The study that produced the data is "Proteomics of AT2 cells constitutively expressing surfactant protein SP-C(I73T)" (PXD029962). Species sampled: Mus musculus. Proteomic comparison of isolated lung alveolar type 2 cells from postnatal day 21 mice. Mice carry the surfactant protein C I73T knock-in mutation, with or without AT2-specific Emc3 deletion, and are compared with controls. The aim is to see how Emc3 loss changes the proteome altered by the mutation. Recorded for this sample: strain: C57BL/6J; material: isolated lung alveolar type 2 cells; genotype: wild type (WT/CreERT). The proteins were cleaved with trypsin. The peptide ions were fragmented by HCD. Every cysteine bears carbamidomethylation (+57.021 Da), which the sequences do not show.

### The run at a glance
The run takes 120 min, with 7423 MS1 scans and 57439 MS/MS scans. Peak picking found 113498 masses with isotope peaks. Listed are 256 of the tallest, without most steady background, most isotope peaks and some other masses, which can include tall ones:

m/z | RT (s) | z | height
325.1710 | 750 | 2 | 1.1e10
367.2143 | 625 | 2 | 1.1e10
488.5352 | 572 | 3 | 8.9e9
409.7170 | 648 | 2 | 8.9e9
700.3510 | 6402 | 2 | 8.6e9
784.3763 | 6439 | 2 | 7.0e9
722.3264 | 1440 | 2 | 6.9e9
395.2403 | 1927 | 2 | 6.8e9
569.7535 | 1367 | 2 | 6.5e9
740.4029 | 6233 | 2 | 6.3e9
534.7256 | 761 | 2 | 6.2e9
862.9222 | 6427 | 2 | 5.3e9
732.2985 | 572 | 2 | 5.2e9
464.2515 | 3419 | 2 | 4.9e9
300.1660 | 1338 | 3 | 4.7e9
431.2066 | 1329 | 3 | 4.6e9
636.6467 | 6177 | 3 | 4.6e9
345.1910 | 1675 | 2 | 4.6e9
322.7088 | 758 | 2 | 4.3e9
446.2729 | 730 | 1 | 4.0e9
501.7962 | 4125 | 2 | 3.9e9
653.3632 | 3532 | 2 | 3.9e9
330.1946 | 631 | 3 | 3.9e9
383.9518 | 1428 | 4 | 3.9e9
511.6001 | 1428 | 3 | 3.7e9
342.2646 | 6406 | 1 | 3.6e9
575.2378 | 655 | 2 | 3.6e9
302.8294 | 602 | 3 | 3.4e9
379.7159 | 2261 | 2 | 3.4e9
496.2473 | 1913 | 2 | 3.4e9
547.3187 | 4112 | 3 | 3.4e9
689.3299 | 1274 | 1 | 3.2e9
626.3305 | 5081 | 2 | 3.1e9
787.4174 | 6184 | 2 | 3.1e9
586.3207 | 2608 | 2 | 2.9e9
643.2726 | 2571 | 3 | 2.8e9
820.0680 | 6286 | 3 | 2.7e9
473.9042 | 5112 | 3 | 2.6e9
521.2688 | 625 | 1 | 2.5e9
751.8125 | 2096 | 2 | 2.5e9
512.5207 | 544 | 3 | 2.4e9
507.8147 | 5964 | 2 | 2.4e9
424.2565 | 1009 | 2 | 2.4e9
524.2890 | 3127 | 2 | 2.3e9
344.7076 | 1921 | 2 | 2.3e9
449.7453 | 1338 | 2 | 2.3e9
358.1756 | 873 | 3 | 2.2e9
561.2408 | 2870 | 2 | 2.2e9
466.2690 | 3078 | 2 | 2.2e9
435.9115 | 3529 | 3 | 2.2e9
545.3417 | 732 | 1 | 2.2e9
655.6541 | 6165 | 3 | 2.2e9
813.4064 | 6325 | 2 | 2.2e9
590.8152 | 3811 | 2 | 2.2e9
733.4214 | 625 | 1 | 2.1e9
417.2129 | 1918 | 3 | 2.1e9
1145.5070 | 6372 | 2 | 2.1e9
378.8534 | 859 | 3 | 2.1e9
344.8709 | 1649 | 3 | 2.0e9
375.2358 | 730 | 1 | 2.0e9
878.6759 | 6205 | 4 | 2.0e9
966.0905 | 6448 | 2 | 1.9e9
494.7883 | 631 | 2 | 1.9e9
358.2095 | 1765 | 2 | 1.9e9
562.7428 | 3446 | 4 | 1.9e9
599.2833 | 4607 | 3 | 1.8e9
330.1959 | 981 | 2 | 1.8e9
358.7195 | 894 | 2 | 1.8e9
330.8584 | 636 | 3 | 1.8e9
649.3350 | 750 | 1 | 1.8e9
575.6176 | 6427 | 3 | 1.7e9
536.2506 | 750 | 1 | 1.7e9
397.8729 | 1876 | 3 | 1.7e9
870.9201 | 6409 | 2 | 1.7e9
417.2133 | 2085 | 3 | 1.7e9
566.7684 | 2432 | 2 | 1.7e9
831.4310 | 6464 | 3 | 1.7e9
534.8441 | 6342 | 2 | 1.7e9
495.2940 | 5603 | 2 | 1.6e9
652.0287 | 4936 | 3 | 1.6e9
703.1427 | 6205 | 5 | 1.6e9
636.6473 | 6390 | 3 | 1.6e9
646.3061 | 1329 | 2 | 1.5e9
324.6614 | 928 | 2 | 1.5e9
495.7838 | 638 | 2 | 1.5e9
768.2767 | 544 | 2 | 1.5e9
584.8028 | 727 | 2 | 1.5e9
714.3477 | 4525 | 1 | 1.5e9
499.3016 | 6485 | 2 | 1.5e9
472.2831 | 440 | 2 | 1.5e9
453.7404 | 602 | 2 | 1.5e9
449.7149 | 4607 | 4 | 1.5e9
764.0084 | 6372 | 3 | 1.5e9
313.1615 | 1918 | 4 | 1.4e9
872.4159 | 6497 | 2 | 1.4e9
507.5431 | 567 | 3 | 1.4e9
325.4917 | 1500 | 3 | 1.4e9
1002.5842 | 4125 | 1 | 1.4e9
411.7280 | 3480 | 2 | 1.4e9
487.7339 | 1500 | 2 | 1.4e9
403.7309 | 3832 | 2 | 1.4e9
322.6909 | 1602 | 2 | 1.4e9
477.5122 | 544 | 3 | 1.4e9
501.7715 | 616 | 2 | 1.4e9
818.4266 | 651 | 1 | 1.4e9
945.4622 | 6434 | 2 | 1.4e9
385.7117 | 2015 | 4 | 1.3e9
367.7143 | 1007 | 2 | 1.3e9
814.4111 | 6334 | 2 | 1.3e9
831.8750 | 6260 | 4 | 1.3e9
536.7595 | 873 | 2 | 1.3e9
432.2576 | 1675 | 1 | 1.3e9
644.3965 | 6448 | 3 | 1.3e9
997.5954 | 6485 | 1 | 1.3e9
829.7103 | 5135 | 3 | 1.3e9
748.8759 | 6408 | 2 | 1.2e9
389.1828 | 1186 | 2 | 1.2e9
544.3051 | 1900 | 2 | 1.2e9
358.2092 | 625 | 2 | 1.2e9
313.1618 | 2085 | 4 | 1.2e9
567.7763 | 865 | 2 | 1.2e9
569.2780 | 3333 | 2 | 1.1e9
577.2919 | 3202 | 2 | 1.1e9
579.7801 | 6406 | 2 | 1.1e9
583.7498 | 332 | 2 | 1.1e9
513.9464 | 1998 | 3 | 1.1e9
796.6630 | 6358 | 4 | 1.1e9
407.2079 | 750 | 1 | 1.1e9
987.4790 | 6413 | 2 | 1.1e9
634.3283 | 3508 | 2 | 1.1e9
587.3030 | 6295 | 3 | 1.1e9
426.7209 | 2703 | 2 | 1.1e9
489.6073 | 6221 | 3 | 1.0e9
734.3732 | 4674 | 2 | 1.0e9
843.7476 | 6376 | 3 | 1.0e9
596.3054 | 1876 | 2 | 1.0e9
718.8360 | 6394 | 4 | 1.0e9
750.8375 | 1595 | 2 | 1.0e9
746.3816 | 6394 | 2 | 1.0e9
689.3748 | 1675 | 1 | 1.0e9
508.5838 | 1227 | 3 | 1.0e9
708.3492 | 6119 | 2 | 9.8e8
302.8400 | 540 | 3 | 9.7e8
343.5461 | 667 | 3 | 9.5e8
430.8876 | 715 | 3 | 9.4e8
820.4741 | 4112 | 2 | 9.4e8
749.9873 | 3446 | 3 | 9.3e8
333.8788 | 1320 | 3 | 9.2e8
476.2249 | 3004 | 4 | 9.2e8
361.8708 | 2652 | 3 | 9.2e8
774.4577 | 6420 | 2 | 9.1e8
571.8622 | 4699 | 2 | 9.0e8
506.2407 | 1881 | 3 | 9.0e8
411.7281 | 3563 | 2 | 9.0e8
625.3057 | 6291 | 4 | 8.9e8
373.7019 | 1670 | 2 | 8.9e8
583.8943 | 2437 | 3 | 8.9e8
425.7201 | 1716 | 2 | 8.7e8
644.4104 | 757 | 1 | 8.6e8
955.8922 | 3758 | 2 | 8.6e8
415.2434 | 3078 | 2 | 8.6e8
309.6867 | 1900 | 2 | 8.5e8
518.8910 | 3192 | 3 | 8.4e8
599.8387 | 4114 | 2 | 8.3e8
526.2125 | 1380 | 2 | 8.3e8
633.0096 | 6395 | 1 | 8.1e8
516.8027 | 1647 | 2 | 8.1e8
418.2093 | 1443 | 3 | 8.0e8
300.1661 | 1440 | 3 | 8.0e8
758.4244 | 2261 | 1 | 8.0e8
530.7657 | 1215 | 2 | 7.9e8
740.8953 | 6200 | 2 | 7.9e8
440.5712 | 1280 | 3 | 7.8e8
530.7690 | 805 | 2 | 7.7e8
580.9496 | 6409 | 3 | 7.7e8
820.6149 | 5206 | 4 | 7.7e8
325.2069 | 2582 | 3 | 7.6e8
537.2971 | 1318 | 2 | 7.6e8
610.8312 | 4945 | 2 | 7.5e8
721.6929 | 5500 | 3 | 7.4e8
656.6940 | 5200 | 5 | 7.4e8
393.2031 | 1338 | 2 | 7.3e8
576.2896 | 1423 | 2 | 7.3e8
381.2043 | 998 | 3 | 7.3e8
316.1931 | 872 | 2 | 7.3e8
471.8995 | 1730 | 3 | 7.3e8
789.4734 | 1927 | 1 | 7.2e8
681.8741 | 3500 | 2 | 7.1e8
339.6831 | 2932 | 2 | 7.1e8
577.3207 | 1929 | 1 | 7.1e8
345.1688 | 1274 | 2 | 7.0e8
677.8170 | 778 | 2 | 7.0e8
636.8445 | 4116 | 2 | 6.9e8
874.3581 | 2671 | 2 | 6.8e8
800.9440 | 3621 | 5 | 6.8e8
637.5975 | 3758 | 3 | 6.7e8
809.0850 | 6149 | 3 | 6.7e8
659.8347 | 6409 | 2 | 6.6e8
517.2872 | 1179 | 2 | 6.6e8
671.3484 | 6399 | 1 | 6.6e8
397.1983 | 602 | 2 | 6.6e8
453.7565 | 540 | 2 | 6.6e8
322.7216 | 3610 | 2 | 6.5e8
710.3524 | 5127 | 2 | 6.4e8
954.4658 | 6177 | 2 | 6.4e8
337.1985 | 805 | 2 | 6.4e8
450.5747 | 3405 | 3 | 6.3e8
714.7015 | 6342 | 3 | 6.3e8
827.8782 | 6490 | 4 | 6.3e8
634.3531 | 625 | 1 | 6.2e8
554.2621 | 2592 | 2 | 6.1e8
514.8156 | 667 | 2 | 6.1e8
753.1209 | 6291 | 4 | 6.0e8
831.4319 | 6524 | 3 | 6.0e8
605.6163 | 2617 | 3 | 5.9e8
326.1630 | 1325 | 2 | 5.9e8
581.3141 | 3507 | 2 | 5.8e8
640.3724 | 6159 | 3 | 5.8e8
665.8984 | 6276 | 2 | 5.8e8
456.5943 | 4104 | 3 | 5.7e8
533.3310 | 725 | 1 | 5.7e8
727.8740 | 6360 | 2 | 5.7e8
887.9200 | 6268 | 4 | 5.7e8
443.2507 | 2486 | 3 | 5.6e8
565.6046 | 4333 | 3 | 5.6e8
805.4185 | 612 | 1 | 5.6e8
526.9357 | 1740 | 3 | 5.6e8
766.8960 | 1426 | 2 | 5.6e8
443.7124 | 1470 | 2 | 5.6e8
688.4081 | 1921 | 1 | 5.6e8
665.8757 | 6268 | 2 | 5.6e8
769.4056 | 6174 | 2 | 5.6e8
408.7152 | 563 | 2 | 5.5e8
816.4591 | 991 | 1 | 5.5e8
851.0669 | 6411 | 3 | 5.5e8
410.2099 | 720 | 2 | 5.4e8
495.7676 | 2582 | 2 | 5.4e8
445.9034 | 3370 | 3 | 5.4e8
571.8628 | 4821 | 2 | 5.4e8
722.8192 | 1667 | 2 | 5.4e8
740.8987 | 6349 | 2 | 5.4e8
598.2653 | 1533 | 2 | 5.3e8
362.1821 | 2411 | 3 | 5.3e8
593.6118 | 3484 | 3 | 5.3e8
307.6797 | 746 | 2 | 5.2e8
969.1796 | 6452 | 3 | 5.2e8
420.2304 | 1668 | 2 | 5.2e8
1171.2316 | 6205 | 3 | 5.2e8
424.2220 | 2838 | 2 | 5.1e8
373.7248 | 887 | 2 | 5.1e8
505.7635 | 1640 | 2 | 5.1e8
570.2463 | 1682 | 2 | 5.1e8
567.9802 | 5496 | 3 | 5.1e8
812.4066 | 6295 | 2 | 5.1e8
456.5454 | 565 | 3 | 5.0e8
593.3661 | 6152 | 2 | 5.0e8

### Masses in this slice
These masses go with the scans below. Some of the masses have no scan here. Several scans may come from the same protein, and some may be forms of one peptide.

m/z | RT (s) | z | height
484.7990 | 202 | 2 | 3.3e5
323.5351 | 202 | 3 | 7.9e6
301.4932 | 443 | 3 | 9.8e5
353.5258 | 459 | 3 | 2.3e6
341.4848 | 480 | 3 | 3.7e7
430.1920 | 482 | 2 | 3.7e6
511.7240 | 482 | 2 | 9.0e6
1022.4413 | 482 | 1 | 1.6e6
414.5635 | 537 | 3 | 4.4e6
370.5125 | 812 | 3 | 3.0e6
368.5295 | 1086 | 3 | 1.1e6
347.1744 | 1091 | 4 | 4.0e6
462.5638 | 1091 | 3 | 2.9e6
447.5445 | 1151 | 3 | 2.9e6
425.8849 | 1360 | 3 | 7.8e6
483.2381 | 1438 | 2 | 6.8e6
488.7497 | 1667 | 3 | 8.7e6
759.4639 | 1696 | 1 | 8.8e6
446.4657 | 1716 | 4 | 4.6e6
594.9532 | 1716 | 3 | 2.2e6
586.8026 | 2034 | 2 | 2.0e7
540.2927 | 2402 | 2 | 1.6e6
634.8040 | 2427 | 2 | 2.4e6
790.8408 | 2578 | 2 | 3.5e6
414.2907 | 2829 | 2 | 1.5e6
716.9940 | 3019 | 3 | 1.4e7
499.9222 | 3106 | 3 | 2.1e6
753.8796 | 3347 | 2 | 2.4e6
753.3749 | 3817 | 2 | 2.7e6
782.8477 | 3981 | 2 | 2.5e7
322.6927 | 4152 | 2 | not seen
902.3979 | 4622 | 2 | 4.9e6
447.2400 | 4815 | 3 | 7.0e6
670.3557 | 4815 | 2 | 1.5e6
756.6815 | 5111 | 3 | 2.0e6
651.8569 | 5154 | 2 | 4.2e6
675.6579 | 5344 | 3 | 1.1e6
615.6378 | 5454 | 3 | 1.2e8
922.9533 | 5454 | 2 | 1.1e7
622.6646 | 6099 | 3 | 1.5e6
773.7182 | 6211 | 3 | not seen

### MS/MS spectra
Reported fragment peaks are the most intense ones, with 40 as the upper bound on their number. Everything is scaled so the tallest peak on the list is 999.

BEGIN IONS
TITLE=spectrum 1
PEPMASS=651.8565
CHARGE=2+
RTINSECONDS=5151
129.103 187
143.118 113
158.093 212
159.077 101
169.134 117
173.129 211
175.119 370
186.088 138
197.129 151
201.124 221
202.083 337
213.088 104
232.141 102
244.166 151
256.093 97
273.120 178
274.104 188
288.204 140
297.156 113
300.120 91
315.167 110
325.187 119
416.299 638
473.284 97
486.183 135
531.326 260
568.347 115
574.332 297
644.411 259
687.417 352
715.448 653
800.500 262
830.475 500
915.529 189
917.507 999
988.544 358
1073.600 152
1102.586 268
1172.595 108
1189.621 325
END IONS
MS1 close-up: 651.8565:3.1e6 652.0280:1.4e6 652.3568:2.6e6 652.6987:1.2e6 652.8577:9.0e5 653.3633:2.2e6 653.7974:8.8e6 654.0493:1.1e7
Proposed peptide: ISNASDALDKIR 0.99
Source protein: Endoplasmin (Hsp90b1, P08113) (or a close relative)
Peak labels: 175.119 y1, 288.204 y2, 416.299 y3, 531.326 y4, 644.411 y5, 715.448 y6, 830.475 y7, 917.507 y8, 988.544 y9, 1102.586 y10, 1189.621 y11, 201.124 b2, 315.167 b3, 158.093 y1-17, 1172.595 y11-17, 297.156 b3-18, 173.129 a2, 159.077 internal AS, 186.088 internal NA, 202.083 internal SN, 256.093 internal ASD-18, 273.120 internal SNA, 274.104 internal ASD

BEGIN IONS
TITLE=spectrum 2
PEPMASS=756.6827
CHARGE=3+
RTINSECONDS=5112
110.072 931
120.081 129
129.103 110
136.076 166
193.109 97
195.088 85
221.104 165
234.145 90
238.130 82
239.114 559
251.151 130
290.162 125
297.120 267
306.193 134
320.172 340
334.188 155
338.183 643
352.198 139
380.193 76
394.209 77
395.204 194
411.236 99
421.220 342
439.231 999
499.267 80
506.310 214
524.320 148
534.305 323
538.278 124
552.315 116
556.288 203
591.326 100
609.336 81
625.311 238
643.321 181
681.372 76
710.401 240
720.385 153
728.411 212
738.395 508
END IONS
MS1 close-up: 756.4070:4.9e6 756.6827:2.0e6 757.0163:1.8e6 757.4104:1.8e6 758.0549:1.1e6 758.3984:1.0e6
Proposed peptide: EGQVFYYAEDYHQQYLSK 0.60 or something else 0.40
Source protein: Mitochondrial peptide methionine sulfoxide reductase (Msra, Q9D6Y7), if the peptide is right
Peak labels: 234.145 y2, 129.103 y1-18, 297.120 b3-18, 110.072 imm H, 120.081 imm F, 136.076 imm Y

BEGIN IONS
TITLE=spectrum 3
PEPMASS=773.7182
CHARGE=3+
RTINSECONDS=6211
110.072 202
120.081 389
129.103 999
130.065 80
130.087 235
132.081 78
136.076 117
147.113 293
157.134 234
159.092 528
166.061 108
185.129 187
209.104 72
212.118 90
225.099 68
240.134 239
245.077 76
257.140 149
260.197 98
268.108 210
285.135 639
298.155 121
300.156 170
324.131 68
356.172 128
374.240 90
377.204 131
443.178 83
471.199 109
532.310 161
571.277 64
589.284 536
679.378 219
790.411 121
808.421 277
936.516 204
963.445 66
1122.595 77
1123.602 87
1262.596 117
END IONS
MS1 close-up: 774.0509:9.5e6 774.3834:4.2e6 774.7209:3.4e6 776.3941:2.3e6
Proposed peptide: IADEKYNDTFWKEFGTNIK 0.99
Source protein: Endoplasmin (Hsp90b1, P08113)
Peak labels: 147.113 y1, 260.197 y2, 374.240 y3, 532.310 y5, 679.378 y6, 808.421 y7, 936.516 y8, 1122.595 y9, 185.129 b2, 300.156 b3, 129.103 y1-18, 130.087 y1-17, 790.411 y7-18, 157.134 a2, 245.077 internal DE, 120.081 imm F, 136.076 imm Y, 159.092 imm W, 1123.602 y9 isotope

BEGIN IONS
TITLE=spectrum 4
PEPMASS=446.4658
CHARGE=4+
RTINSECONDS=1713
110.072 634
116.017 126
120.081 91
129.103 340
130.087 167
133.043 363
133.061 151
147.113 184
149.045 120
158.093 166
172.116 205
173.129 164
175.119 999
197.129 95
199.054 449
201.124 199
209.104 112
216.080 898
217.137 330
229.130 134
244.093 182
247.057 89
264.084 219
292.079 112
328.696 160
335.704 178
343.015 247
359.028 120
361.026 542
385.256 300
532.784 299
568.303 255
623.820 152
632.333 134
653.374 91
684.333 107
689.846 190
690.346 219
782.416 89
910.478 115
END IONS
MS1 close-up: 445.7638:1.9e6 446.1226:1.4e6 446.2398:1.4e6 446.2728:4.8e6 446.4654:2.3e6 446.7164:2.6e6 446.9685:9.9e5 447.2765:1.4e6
Proposed peptide: CMIDQAHQEERPIR 0.99
Source protein: Eukaryotic translation initiation factor 3 subunit K (Eif3k, Q9DBZ5)
Peak labels: 175.119 y1, 385.256 y3, 335.704 y5^2+, 532.784 y8^2+, 568.303 y9^2+, 632.333 y10^2+, 689.846 y11^2+, 292.079 b2, 158.093 y1-17, 653.374 y5-17, 782.416 y6-17, 910.478 y7-17, 623.820 y10-17^2+, 133.043 a1, 264.084 a2, 209.104 internal AH, 244.093 internal DQ, 110.072 imm H, 690.346 y11^2+ isotope

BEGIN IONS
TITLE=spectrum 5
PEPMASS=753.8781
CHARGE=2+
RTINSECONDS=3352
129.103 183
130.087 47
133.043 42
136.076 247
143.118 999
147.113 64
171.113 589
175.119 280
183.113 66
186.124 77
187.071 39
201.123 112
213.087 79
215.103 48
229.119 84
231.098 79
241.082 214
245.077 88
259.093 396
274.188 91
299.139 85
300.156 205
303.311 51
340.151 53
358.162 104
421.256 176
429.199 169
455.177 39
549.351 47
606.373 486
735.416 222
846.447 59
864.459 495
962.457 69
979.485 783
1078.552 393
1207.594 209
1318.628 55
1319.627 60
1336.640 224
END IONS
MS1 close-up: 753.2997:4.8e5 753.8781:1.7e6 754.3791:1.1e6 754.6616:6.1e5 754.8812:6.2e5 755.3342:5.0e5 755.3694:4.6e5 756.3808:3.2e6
Proposed peptide: AVEEVDEEGKFVR 0.99
Source protein: Prelamin-A/C (Lmna, P48678)
Peak labels: 175.119 y1, 274.188 y2, 421.256 y3, 549.351 y4, 606.373 y5, 735.416 y6, 864.459 y7, 979.485 y8, 1078.552 y9, 1207.594 y10, 1336.640 y11, 171.113 b2, 300.156 b3, 429.199 b4, 846.447 y7-18, 962.457 y8-17, 1318.628 y11-18, 143.118 a2, 186.124 internal GK, 187.071 internal EG, 201.123 internal VE-28, 215.103 internal VD, 229.119 internal VE, 231.098 internal EE-28, 241.082 internal EE-18, 245.077 internal DE, 259.093 internal EE, 340.151 internal VEE-18, 358.162 internal VEE, 1319.627 y11-18 isotope

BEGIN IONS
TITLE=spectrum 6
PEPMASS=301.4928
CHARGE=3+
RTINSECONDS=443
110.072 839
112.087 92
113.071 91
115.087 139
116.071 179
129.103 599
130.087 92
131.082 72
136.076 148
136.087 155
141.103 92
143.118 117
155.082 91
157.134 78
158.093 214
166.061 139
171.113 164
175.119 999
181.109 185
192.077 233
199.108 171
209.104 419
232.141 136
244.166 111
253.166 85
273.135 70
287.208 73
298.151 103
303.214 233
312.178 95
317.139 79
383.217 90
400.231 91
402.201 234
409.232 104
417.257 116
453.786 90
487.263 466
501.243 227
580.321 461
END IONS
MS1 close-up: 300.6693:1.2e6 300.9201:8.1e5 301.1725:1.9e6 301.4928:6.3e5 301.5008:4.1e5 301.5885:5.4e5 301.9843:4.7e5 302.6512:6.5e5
Proposed peptide: VCRPGTGR 0.99
Source protein: tRNA (guanine(6)-N(2))-methyltransferase THUMP3 (Thumpd3, P97770)
Peak labels: 175.119 y1, 232.141 y2, 487.263 y5, 402.201 y7^2+, 158.093 y1-17, 112.087 imm R-17

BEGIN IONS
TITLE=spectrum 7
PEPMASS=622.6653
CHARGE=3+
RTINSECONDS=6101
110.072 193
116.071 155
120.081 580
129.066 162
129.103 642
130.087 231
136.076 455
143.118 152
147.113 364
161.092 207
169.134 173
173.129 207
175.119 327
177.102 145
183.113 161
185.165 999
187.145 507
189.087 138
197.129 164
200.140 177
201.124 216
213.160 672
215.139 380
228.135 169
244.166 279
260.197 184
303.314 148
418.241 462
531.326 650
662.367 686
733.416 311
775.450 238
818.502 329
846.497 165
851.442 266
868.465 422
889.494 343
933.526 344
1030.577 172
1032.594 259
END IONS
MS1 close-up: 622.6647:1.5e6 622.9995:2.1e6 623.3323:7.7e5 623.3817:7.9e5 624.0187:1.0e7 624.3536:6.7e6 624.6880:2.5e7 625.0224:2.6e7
Proposed peptide: TSQVTSSDLESTLEKLK 0.90
Source protein: Leucine-rich PPR motif-containing protein, mitochondrial (Lrpprc, Q6PB66)
Peak labels: 147.113 y1, 260.197 y2, 818.502 y7, 189.087 b2, 129.103 y1-18, 130.087 y1-17, 851.442 b16-18^2+, 161.092 a2

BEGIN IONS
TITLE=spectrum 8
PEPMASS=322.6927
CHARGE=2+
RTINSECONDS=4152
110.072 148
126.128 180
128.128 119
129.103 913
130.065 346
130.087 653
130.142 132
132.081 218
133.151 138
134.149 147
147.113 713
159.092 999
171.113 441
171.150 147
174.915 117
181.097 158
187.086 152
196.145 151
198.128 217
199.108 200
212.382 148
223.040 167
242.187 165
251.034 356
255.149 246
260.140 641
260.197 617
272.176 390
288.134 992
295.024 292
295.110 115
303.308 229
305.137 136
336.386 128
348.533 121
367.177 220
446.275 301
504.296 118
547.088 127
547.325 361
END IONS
Proposed peptide: no reliable match

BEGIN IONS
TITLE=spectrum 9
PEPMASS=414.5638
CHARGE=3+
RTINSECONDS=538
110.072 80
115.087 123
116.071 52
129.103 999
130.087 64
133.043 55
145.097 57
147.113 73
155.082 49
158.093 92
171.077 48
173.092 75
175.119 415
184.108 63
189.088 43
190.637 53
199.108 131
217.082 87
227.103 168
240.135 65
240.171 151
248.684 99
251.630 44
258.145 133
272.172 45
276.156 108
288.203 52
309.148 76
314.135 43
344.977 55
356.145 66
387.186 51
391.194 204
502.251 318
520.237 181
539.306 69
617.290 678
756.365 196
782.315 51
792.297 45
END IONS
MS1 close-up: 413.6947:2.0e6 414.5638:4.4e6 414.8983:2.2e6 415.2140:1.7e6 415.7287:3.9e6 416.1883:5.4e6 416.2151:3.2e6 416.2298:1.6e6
Proposed peptide: KKAPVTDPEEK 0.99
Source protein: Sister chromatid cohesion protein PDS5 homolog B (Pds5b, Q4VA53)
Peak labels: 147.113 y1, 276.156 y2, 502.251 y4, 251.630 y4^2+, 129.103 b2^2+, 130.087 y1-17, 258.145 y2-18, 387.186 y3-18, 240.171 b2-17, 314.135 internal TDP, 356.145 internal PEE

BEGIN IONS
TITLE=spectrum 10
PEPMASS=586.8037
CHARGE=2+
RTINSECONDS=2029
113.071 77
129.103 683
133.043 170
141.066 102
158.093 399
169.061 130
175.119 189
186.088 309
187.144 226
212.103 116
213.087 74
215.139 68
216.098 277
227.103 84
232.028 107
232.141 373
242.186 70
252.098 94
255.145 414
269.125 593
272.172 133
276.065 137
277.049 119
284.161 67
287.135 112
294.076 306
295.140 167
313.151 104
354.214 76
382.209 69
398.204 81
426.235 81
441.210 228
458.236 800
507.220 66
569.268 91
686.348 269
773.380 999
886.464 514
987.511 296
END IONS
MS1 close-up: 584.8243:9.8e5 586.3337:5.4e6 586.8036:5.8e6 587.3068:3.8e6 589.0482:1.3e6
Proposed peptide: NATLSVEPEGR 0.99
Source protein: Acyl-coenzyme A thioesterase 2, mitochondrial (Acot2, Q9QYR9)
Peak labels: 175.119 y1, 232.141 y2, 458.236 y4, 686.348 y6, 773.380 y7, 886.464 y8, 987.511 y9, 186.088 b2, 287.135 b3, 441.210 y4-17, 569.268 y5-18, 169.061 b2-17, 269.125 b3-18, 382.209 b4-18, 158.093 a2, 187.144 internal TL-28, 215.139 internal TL, 227.103 internal EP

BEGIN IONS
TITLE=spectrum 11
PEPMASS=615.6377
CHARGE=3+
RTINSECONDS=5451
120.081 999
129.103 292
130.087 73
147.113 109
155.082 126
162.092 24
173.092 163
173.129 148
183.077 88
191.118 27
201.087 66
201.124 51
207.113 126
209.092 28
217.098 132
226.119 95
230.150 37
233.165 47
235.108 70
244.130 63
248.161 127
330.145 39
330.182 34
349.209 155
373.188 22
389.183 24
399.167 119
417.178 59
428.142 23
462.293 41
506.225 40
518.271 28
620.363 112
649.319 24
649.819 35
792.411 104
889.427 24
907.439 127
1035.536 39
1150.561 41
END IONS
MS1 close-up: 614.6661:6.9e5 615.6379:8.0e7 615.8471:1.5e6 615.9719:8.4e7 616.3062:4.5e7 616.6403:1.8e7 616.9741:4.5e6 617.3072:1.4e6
Proposed peptide: EAFSLFDKDGDGTITTK 0.99
Source protein: Calmodulin-1 (Calm1, P0DP26)
Peak labels: 147.113 y1, 248.161 y2, 349.209 y3, 462.293 y4, 620.363 y6, 792.411 y8, 907.439 y9, 1035.536 y10, 518.271 y10^2+, 1150.561 y11, 649.319 y12^2+, 201.087 b2, 129.103 y1-18, 130.087 y1-17, 230.150 y2-18, 889.427 y9-18, 183.077 b2-18, 330.145 b3-18, 417.178 b4-18, 173.092 a2, 173.129 internal SL-28, 201.124 internal SL, 207.113 internal FS-28, 217.098 internal FS-18, 235.108 internal FS, 244.130 internal DK, 506.225 internal FDKD, 120.081 imm F, 649.819 y12^2+ isotope

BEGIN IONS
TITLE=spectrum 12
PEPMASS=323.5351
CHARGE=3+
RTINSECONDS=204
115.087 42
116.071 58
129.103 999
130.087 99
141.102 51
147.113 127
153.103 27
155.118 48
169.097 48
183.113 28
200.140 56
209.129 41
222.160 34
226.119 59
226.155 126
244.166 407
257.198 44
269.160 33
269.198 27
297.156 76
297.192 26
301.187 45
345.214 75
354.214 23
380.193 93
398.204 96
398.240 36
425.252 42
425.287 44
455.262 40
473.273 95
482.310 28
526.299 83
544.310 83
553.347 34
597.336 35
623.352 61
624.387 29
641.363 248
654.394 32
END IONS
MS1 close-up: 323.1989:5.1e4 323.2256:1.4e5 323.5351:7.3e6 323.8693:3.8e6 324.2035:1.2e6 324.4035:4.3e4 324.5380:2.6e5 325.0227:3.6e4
Proposed peptide: AKKPAGATPK 0.99
Source protein: Histone H1.5 (H1-5, P43276)
Peak labels: 147.113 y1, 244.166 y2, 345.214 y3, 473.273 y5, 544.310 y6, 641.363 y7, 200.140 b2, 425.287 b4, 553.347 b6, 624.387 b7, 129.103 y1-18, 130.087 y1-17, 226.155 y2-18, 398.240 y4-18, 455.262 y5-18, 526.299 y6-18, 623.352 y7-18, 183.113 b2-17, 354.214 b8-18^2+, 141.102 internal PA-28, 169.097 internal PA, 226.119 internal PAG, 257.198 internal KK, 297.156 internal PAGA, 297.192 internal KPA, 398.204 internal PAGAT

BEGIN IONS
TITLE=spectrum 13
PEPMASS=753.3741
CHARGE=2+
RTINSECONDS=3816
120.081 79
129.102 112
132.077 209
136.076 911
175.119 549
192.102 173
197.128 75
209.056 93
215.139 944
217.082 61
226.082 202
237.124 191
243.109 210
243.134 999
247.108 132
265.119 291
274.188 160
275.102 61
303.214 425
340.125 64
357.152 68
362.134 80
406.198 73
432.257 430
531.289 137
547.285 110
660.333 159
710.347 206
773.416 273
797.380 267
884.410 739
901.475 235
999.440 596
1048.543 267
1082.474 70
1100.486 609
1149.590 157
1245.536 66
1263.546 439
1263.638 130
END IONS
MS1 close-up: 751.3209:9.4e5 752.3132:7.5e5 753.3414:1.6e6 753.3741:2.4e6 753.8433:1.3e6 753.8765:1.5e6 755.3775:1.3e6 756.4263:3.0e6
Proposed peptide: NQNTFQLEQEVR 0.99
Source protein: Testis specific 10 (Tsga10, A0A668KLF4)
Peak labels: 175.119 y1, 274.188 y2, 531.289 y4, 660.333 y5, 773.416 y6, 901.475 y7, 1048.543 y8, 1149.590 y9, 1263.638 y10, 243.109 b2, 357.152 b3, 226.082 b2-17, 340.125 b3-17, 120.081 imm F

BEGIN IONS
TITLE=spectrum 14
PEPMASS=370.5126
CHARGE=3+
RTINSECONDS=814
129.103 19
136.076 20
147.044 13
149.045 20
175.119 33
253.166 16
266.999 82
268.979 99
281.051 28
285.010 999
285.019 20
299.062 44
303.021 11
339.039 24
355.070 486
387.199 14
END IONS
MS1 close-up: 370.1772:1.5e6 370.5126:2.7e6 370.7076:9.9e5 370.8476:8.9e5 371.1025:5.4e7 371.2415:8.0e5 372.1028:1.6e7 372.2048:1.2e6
Proposed peptide: REEEMM(ox)IR 0.35 or REEEM(ox)MIR 0.25 or something else 0.40
Source protein: Splicing factor, proline- and glutamine-rich (Sfpq, Q8VIJ6), if the peptide is right
Peak labels (best match): 175.119 y1, 387.199 a3

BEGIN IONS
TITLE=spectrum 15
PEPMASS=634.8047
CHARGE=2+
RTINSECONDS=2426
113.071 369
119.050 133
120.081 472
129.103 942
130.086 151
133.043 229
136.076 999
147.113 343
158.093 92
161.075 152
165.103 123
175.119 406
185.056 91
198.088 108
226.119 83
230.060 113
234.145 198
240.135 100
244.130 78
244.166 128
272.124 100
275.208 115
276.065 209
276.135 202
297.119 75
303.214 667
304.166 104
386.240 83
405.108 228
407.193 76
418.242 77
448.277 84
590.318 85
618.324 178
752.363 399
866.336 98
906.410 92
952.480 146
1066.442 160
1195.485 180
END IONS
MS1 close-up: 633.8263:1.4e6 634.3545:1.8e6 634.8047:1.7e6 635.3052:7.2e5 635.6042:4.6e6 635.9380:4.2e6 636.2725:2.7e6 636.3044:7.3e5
Proposed peptide: GMQSLGSCTISK 0.90
Source protein: Dedicator of cytokinesis protein 1 (Dock1, Q8BUR4)
Peak labels: 147.113 y1, 234.145 y2, 448.277 y4, 752.363 y7, 952.480 y9, 129.103 y1-18, 130.086 y1-17, 161.075 a2, 133.043 imm C(cam)

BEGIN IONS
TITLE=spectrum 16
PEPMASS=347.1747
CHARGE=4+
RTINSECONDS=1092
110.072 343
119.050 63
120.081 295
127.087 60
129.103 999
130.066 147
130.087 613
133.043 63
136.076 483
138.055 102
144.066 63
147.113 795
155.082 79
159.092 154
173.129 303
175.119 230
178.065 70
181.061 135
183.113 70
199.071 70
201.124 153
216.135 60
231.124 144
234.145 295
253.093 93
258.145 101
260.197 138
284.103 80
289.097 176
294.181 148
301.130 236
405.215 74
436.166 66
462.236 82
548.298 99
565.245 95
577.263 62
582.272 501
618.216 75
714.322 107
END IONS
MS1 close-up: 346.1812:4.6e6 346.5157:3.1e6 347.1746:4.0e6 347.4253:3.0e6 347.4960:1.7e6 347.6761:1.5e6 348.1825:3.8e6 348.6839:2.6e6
Proposed peptide: VEDTVKHDWEK 0.90
Source protein: Thioredoxin reductase 1, cytoplasmic (Txnrd1, Q9JMH6)
Peak labels: 147.113 y1, 462.236 y3, 577.263 y4, 714.322 y5, 405.215 b7^2+, 129.103 y1-18, 130.087 y1-17, 258.145 y2-18, 201.124 a2, 110.072 imm H, 159.092 imm W

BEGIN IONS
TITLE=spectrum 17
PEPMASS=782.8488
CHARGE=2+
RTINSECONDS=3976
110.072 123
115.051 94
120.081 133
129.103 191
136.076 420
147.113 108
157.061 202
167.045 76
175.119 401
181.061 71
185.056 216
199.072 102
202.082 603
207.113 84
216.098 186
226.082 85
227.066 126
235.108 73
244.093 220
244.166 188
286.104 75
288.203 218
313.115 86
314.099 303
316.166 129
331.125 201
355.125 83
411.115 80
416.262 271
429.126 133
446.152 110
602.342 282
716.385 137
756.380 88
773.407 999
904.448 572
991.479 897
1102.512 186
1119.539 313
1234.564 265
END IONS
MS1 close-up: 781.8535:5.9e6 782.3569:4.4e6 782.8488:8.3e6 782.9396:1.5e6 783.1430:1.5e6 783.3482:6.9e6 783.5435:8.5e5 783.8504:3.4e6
Proposed peptide: SNEDQSMGNWQIR 0.99
Source protein: Prelamin-A/C (Lmna, P48678)
Peak labels: 175.119 y1, 288.203 y2, 416.262 y3, 602.342 y4, 716.385 y5, 773.407 y6, 904.448 y7, 991.479 y8, 1119.539 y9, 1234.564 y10, 202.082 b2, 331.125 b3, 446.152 b4, 756.380 y6-17, 1102.512 y9-17, 185.056 b2-17, 313.115 b3-18, 314.099 b3-17, 429.126 b4-17, 216.098 internal QS, 226.082 internal NE-18, 244.093 internal NE

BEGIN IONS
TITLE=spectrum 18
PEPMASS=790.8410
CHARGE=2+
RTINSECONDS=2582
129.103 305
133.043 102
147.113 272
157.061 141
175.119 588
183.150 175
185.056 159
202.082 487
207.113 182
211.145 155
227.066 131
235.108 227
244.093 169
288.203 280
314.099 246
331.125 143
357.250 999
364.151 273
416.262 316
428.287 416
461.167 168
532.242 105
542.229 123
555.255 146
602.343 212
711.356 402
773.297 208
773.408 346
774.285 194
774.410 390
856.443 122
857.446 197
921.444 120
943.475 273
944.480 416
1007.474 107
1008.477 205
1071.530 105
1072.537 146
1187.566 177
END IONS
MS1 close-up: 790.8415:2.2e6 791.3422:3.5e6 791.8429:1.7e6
Against scan 17, this peptide measures about 15.98 Da heavier. Recurring here: that scan's b2, b3, y1, y2, y3, y4 and y6. Moved by the same mass: scan 17's y8 to 1007.474.
Proposed peptide: SNEDQSM(ox)GNWQIR 0.99
Source protein: Prelamin-A/C (Lmna, P48678)
Peak labels: 175.119 y1, 288.203 y2, 416.262 y3, 602.343 y4, 773.408 y6, 1007.474 y8, 202.082 b2, 331.125 b3, 856.443 y7-64, 943.475 y8-64, 1071.530 y9-64, 185.056 b2-17, 314.099 b3-17

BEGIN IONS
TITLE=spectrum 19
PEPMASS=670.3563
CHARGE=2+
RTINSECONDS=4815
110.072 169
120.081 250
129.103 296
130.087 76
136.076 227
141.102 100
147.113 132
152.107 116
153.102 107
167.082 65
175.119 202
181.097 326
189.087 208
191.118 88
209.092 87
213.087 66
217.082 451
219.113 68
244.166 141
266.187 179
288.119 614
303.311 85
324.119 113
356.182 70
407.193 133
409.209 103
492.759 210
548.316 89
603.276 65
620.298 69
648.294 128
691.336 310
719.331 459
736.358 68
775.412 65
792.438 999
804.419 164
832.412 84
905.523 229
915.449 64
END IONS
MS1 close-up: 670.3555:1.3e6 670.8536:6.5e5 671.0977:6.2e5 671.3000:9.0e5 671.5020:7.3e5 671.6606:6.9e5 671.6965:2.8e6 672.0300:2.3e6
Proposed peptide: SEAFLPFSTGKR 0.99
Source protein: Cytochrome P450 (Cyp2b13, A6H6J2)
Peak labels: 175.119 y1, 548.316 y5, 792.438 y7, 905.523 y8, 217.082 b2, 288.119 b3, 775.412 y7-17, 189.087 a2, 191.118 internal AF-28, 219.113 internal AF, 120.081 imm F

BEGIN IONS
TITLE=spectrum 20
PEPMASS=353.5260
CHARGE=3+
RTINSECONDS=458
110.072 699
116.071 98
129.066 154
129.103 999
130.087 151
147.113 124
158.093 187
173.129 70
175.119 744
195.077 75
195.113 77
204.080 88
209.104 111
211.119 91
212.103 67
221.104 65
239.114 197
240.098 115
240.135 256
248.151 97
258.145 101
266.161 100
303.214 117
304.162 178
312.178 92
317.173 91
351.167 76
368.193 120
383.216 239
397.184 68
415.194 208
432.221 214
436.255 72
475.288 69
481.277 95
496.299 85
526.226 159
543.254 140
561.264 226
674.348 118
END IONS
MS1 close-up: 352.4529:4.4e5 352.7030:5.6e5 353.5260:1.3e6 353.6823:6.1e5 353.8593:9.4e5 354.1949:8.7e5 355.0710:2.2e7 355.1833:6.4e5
Proposed peptide: QQKIEQER 0.99
Source protein: SWI/SNF-related matrix-associated actin-dependent regulator of chromatin subfamily A member 4 (Smarca4, Q3TKT4) (or a close relative)
Peak labels: 175.119 y1, 304.162 y2, 432.221 y3, 561.264 y4, 674.348 y5, 158.093 y1-17, 415.194 y3-17, 543.254 y4-18, 239.114 b2-18, 240.098 b2-17, 368.193 b3-17, 481.277 b4-17

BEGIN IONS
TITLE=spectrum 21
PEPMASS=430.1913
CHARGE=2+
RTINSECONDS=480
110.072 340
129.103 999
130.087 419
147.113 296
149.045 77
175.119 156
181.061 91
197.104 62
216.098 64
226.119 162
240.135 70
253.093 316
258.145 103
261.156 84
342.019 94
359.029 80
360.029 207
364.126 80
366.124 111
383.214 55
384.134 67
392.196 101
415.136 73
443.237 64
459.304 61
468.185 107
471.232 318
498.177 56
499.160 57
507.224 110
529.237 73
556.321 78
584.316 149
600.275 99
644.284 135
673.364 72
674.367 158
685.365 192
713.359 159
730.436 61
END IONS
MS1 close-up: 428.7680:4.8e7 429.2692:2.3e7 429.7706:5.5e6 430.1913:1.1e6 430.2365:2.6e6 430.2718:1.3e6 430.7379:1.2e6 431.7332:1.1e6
Proposed peptide: SQHDMNK 0.99
Source protein: Annexin A1 (Anxa1, P10107)
Peak labels: 147.113 y1, 261.156 y2, 392.196 y3, 507.224 y4, 644.284 y5, 216.098 b2, 468.185 b4, 129.103 y1-18, 130.087 y1-17, 384.134 internal HDM, 498.177 internal HDMN, 110.072 imm H

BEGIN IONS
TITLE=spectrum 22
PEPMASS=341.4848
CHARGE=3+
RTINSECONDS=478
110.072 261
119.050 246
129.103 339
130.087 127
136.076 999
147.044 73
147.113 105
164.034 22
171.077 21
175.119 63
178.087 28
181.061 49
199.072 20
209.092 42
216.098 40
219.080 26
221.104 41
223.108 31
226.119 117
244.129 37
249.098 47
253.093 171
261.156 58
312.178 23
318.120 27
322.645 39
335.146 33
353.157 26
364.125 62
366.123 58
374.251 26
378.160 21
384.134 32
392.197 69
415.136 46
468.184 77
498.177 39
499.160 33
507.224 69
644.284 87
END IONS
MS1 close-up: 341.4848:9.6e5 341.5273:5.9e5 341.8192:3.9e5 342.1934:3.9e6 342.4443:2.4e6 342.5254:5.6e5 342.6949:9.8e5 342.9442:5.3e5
Relative to scan 21, the neutral mass is about 163.06 Da heavier. The two peak together, so the shorter may have broken off the longer in the ion source. Shared peaks include that scan's y1, y2, y3, y4 and y5.
Proposed peptide: YSQHDMNK 0.99
Source protein: Annexin A1 (Anxa1, P10107)
Peak labels: 147.113 y1, 261.156 y2, 392.197 y3, 507.224 y4, 644.284 y5, 322.645 y5^2+, 129.103 y1-18, 130.087 y1-17, 244.129 y2-17, 378.160 y6-17^2+, 223.108 a2, 216.098 internal SQ, 253.093 internal HD, 335.146 internal SQH-18, 353.157 internal SQH, 384.134 internal HDM, 468.184 internal SQHD, 498.177 internal HDMN, 110.072 imm H, 136.076 imm Y

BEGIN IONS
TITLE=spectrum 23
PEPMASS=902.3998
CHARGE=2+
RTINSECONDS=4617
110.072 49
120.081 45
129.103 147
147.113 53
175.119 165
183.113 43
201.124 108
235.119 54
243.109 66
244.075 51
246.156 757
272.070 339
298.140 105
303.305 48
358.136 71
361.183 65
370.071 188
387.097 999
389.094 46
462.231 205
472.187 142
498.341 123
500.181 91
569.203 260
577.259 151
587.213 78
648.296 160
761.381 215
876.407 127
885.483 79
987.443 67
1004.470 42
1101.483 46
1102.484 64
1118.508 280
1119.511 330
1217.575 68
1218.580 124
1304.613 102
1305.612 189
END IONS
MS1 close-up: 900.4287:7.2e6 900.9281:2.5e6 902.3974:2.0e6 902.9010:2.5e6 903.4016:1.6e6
Proposed peptide: CQ(-nh3)DLSVNQDLADTDAR 0.75 or something else 0.25
Source protein: Annexin A1 (Anxa1, P10107), if the peptide is right
Peak labels: 175.119 y1, 246.156 y2, 361.183 y3, 462.231 y4, 577.259 y5, 648.296 y6, 761.381 y7, 876.407 y8, 1004.470 y9, 1118.508 y10, 1217.575 y11, 1304.613 y12, 272.070 b2, 387.097 b3, 500.181 b4, 587.213 b5, 987.443 y9-17, 1101.483 y10-17, 370.071 b3-17, 569.203 b5-18, 244.075 a2, 472.187 a4, 183.113 internal LS-18, 201.124 internal LS, 243.109 internal NQ, 358.136 internal NQD, 1119.511 y10 isotope

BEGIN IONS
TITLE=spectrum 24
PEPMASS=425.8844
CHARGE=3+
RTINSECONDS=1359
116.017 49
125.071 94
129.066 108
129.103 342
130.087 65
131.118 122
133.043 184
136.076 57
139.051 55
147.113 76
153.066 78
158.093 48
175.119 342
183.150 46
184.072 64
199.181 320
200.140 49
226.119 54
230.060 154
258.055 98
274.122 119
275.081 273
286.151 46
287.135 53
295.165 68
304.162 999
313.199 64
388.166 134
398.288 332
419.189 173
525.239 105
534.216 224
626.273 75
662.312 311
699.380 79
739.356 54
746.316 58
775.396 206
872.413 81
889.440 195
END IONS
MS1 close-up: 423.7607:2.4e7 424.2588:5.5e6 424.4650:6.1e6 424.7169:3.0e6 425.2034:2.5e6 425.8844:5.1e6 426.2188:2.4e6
Proposed peptide: IICNLKDDER 0.99
Source protein: Thioredoxin reductase 1, cytoplasmic (Txnrd1, Q9JMH6)
Peak labels: 175.119 y1, 304.162 y2, 419.189 y3, 534.216 y4, 662.312 y5, 775.396 y6, 889.440 y7, 525.239 y8^2+, 158.093 y1-17, 286.151 y2-18, 287.135 y2-17, 872.413 y7-17, 199.181 a2, 274.122 internal IC, 275.081 internal CN, 388.166 internal ICN, 133.043 imm C(cam)

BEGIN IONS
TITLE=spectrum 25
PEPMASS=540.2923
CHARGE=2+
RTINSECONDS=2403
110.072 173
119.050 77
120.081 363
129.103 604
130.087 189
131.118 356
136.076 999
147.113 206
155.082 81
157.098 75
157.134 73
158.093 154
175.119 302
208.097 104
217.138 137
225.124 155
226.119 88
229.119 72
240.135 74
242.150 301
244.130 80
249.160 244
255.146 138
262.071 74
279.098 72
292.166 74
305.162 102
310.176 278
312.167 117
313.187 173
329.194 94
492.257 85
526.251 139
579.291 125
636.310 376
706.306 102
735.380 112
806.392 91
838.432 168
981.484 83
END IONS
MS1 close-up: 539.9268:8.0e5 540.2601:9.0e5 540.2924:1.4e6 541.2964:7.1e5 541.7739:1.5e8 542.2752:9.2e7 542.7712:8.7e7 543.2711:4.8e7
Proposed peptide: LQALQTDYK 0.99
Source protein: FYVE and coiled-coil domain-containing protein 1 (Fyco1, Q8VDC1)
Peak labels: 147.113 y1, 310.176 y2, 526.251 y4, 838.432 y7, 242.150 b2, 313.187 b3, 129.103 y1-18, 130.087 y1-17, 292.166 y2-18, 225.124 b2-17, 279.098 internal DY, 136.076 imm Y

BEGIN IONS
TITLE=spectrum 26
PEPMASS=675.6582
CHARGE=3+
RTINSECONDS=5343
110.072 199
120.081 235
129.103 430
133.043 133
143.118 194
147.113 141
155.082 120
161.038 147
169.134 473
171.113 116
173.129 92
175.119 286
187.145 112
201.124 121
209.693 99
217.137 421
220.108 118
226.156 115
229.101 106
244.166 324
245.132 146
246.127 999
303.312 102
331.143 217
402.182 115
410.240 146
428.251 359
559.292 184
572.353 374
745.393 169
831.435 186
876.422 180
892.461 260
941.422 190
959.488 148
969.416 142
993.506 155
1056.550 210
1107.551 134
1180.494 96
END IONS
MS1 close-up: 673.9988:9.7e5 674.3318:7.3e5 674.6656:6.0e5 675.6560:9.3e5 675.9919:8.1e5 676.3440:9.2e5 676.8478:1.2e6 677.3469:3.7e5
Proposed peptide: CIGAIAMTEPGAGSDLQGVR + a sodium ion in place of a proton (+21.982 Da) (site open) 0.40 or something else 0.60
Source protein: Long-chain specific acyl-CoA dehydrogenase, mitochondrial (Acadl, P51174), if the peptide is right
Peak labels: 175.119 y1, 572.353 y5, 831.435 y8, 959.488 y10, 1056.550 y11, 876.422 y18^2+, 331.143 b3, 402.182 b4, 969.416 b9, 133.043 a1, 246.127 a2, 941.422 a9

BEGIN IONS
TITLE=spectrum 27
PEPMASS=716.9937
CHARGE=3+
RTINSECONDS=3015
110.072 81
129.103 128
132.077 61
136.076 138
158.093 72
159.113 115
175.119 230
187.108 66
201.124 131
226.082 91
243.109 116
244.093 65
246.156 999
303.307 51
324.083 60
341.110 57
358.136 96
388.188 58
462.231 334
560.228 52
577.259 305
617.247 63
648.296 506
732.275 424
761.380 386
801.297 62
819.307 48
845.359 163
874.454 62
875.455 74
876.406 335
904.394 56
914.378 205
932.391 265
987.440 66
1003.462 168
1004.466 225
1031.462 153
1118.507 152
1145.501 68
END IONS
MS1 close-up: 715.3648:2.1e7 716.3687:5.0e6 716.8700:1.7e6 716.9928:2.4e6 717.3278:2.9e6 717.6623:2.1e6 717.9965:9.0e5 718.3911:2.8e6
Proposed peptide: GDRCQDLSVNQDLADTDAR 0.99
Source protein: Annexin A1 (Anxa1, P10107)
Peak labels: 175.119 y1, 246.156 y2, 462.231 y4, 577.259 y5, 648.296 y6, 761.380 y7, 876.406 y8, 1004.466 y9, 1118.507 y10, 617.247 b5, 732.275 b6, 845.359 b7, 932.391 b8, 1031.462 b9, 1145.501 b10, 158.093 y1-17, 560.228 y5-17, 987.440 y9-17, 914.378 b8-18, 904.394 a8, 1003.462 a9, 159.113 internal SV-28, 187.108 internal SV, 201.124 internal LS, 243.109 internal NQ, 244.093 internal QD, 358.136 internal NQD

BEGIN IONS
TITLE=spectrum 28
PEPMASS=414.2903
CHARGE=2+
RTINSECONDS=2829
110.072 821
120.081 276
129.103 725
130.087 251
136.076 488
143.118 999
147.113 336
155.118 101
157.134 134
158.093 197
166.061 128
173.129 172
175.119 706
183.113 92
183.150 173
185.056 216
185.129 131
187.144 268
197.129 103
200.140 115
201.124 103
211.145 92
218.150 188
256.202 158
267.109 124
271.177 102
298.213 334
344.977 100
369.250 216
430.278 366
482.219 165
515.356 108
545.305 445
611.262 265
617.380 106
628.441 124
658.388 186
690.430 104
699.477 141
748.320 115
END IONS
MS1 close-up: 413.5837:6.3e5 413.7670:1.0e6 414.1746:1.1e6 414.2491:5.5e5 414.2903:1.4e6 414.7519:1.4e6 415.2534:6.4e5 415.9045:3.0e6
Proposed peptide: KALLALAK 0.90
Source protein: Annexin A1 (Anxa1, P10107)
Peak labels: 147.113 y1, 218.150 y2, 515.356 y5, 628.441 y6, 699.477 y7, 200.140 b2, 129.103 y1-18, 130.087 y1-17, 201.124 y2-17, 183.113 b2-17

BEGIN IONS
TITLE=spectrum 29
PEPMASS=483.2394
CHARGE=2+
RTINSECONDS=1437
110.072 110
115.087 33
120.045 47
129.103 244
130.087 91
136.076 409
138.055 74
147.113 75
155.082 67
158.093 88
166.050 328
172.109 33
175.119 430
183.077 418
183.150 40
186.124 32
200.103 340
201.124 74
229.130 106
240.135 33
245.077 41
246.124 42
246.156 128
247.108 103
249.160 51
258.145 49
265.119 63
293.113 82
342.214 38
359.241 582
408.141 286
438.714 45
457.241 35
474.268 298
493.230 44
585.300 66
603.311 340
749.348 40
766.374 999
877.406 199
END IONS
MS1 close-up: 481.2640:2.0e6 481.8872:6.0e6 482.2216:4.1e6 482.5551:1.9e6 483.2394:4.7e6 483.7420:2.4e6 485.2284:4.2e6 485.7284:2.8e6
Proposed peptide: AQYEDIAR 0.95
Source protein: Keratin, type II cytoskeletal 4 (Krt4, P07744) (or a close relative), a common contaminant
Peak labels: 175.119 y1, 246.156 y2, 359.241 y3, 474.268 y4, 603.311 y5, 766.374 y6, 200.103 b2, 158.093 y1-17, 229.130 y2-17, 342.214 y3-17, 457.241 y4-17, 585.300 y5-18, 749.348 y6-17, 877.406 y7-17, 438.714 y7-18^2+, 183.077 b2-17, 172.109 a2, 245.077 internal ED, 265.119 internal YE-28, 293.113 internal YE, 408.141 internal YED, 136.076 imm Y

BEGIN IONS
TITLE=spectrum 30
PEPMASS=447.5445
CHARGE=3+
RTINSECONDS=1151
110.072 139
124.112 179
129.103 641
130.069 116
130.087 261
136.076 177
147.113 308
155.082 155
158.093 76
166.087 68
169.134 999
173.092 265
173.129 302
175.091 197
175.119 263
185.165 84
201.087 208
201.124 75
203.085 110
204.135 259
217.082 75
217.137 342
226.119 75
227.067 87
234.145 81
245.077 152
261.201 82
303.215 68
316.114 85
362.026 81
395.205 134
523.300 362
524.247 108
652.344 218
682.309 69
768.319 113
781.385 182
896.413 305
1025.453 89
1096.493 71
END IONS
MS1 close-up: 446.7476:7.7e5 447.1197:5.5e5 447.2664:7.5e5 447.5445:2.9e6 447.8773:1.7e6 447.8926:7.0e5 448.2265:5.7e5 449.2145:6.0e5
Proposed peptide: LMAEDEEGYRK 0.99
Source protein: SWI/SNF-related matrix-associated actin-dependent regulator of chromatin subfamily A member 4 (Smarca4, Q3TKT4) (or a close relative)
Peak labels: 147.113 y1, 303.215 y2, 523.300 y4, 652.344 y5, 781.385 y6, 896.413 y7, 1025.453 y8, 1096.493 y9, 129.103 y1-18, 130.087 y1-17, 217.137 a2, 316.114 internal AED, 136.076 imm Y

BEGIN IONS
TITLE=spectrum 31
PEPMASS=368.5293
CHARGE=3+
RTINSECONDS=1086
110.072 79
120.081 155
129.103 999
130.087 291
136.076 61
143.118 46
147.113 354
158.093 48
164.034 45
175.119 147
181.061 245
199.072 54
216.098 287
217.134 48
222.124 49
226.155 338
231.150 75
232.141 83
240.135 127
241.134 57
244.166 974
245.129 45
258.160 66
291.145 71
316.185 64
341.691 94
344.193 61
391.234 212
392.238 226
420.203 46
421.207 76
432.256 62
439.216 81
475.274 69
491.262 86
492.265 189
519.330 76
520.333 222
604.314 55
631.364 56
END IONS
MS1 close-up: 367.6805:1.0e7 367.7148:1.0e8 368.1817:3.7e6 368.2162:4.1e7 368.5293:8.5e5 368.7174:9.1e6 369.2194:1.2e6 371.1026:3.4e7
Proposed peptide: SQVDELERK 0.90
Source protein: Leucine-rich repeat-containing protein 45 (Lrrc45, Q8CIM1)
Peak labels: 147.113 y1, 432.256 y3, 216.098 b2, 129.103 y1-18, 130.087 y1-17, 199.072 b2-17

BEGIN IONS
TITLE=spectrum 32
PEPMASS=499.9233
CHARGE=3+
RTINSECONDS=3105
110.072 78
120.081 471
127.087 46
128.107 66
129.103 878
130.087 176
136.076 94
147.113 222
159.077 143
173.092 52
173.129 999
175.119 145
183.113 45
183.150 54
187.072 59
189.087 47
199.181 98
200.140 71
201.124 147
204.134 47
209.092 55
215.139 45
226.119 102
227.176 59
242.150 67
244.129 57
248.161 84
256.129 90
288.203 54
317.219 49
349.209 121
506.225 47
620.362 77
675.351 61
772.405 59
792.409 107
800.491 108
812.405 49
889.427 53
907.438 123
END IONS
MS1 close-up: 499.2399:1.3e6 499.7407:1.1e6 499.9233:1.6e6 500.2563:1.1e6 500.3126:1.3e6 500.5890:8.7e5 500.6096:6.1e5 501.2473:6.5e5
Compared with scan 11, the neutral mass is about 347.14 Da lighter. Shared peaks include that scan's y1, y2, y3, y6, y8 and y9.
Proposed peptide: SLFDKDGDGTITTK 0.99
Source protein: Calmodulin-1 (Calm1, P0DP26)
Peak labels: 147.113 y1, 248.161 y2, 349.209 y3, 620.362 y6, 792.409 y8, 907.438 y9, 201.124 b2, 129.103 y1-18, 130.087 y1-17, 889.427 y9-18, 183.113 b2-18, 173.129 a2, 159.077 internal GT, 215.139 internal TI, 244.129 internal DK, 506.225 internal FDKD, 120.081 imm F

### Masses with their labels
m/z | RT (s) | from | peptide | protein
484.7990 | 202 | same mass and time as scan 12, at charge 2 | AKKPAGATPK | H1-5
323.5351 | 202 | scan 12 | AKKPAGATPK | H1-5
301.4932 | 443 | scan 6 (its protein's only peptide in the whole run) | VCRPGTGR | Thumpd3 (rests on one peptide)
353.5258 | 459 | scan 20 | QQKIEQER | Smarca4 (or a close relative)
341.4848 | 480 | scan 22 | YSQHDMNK | Anxa1
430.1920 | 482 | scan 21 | SQHDMNK | Anxa1
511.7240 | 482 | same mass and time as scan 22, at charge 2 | YSQHDMNK | Anxa1
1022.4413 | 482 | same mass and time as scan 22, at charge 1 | YSQHDMNK | Anxa1
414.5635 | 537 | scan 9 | KKAPVTDPEEK | Pds5b
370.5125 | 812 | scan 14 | REEEMM(ox)IR (only a guess) | Sfpq, if the peptide is right
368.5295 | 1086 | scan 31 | SQVDELERK | Lrrc45
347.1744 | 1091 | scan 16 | VEDTVKHDWEK | Txnrd1
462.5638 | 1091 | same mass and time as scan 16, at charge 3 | VEDTVKHDWEK | Txnrd1
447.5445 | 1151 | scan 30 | LMAEDEEGYRK | Smarca4 (or a close relative)
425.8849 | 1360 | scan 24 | IICNLKDDER | Txnrd1
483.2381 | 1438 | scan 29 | AQYEDIAR | Krt4 (or a close relative), a contaminant
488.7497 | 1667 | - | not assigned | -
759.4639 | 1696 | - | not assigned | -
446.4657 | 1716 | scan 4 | CMIDQAHQEERPIR | Eif3k
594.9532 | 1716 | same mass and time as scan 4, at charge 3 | CMIDQAHQEERPIR | Eif3k
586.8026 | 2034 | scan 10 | NATLSVEPEGR | Acot2
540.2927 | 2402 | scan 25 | LQALQTDYK | Fyco1
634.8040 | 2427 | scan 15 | GMQSLGSCTISK | Dock1
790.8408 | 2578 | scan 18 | SNEDQSM(ox)GNWQIR | Lmna
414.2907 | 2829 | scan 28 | KALLALAK | Anxa1
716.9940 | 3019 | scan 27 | GDRCQDLSVNQDLADTDAR | Anxa1
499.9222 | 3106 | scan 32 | SLFDKDGDGTITTK | Calm1
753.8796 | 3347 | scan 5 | AVEEVDEEGKFVR | Lmna
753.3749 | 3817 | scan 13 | NQNTFQLEQEVR | Tsga10
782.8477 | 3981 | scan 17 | SNEDQSMGNWQIR | Lmna
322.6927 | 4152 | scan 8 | not assigned | -
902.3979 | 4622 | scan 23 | CQ(-nh3)DLSVNQDLADTDAR (uncertain) | Anxa1, if the peptide is right
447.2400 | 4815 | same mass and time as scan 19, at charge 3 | SEAFLPFSTGKR | Cyp2b13
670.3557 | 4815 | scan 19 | SEAFLPFSTGKR | Cyp2b13
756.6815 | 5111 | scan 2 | EGQVFYYAEDYHQQYLSK (uncertain) | Msra, if the peptide is right
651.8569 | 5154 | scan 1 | ISNASDALDKIR | Hsp90b1 (or a close relative)
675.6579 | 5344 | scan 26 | CIGAIAMTEPGAGSDLQGVR and a sodium ion in place of a proton (+21.982 Da), position not fixed by the fragments (only a guess) | Acadl, if the peptide is right
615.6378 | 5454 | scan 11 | EAFSLFDKDGDGTITTK | Calm1
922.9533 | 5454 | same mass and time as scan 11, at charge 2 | EAFSLFDKDGDGTITTK | Calm1
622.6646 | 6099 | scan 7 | TSQVTSSDLESTLEKLK | Lrpprc
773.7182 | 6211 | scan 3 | IADEKYNDTFWKEFGTNIK | Hsp90b1

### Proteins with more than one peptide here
- Scans 1 and 3: 2 peptides of Endoplasmin (Hsp90b1, P08113). These scans cover residues 105-116 and 475-493 of its 802 residues. 1 of the peptides could also come from a close relative.
- Scans 5, 17 and 18: 2 peptides of Prelamin-A/C (Lmna, P48678). These scans cover residues 441-453 and 458-470 of its 665 residues.
- Scans 11 and 32: 2 peptides of Calmodulin-1 (Calm1, P0DP26). These scans cover residues 15-31 of its 149 residues.
- Scans 16 and 24: 2 peptides of Thioredoxin reductase 1, cytoplasmic (Txnrd1, Q9JMH6). These scans cover residues 204-214 and 539-548 of its 613 residues.
- Scans 20 and 30: 2 peptides of SWI/SNF-related matrix-associated actin-dependent regulator of chromatin subfamily A member 4 (Smarca4, Q3TKT4). These scans cover residues 459-466 and 530-540 of its 1613 residues. Each could also come from a close relative.
- Scans 21, 22, 27 and 28: 4 peptides of Annexin A1 (Anxa1, P10107). These scans cover residues 178-204 and 243-250 of its 346 residues. Scan 23 may belong here too.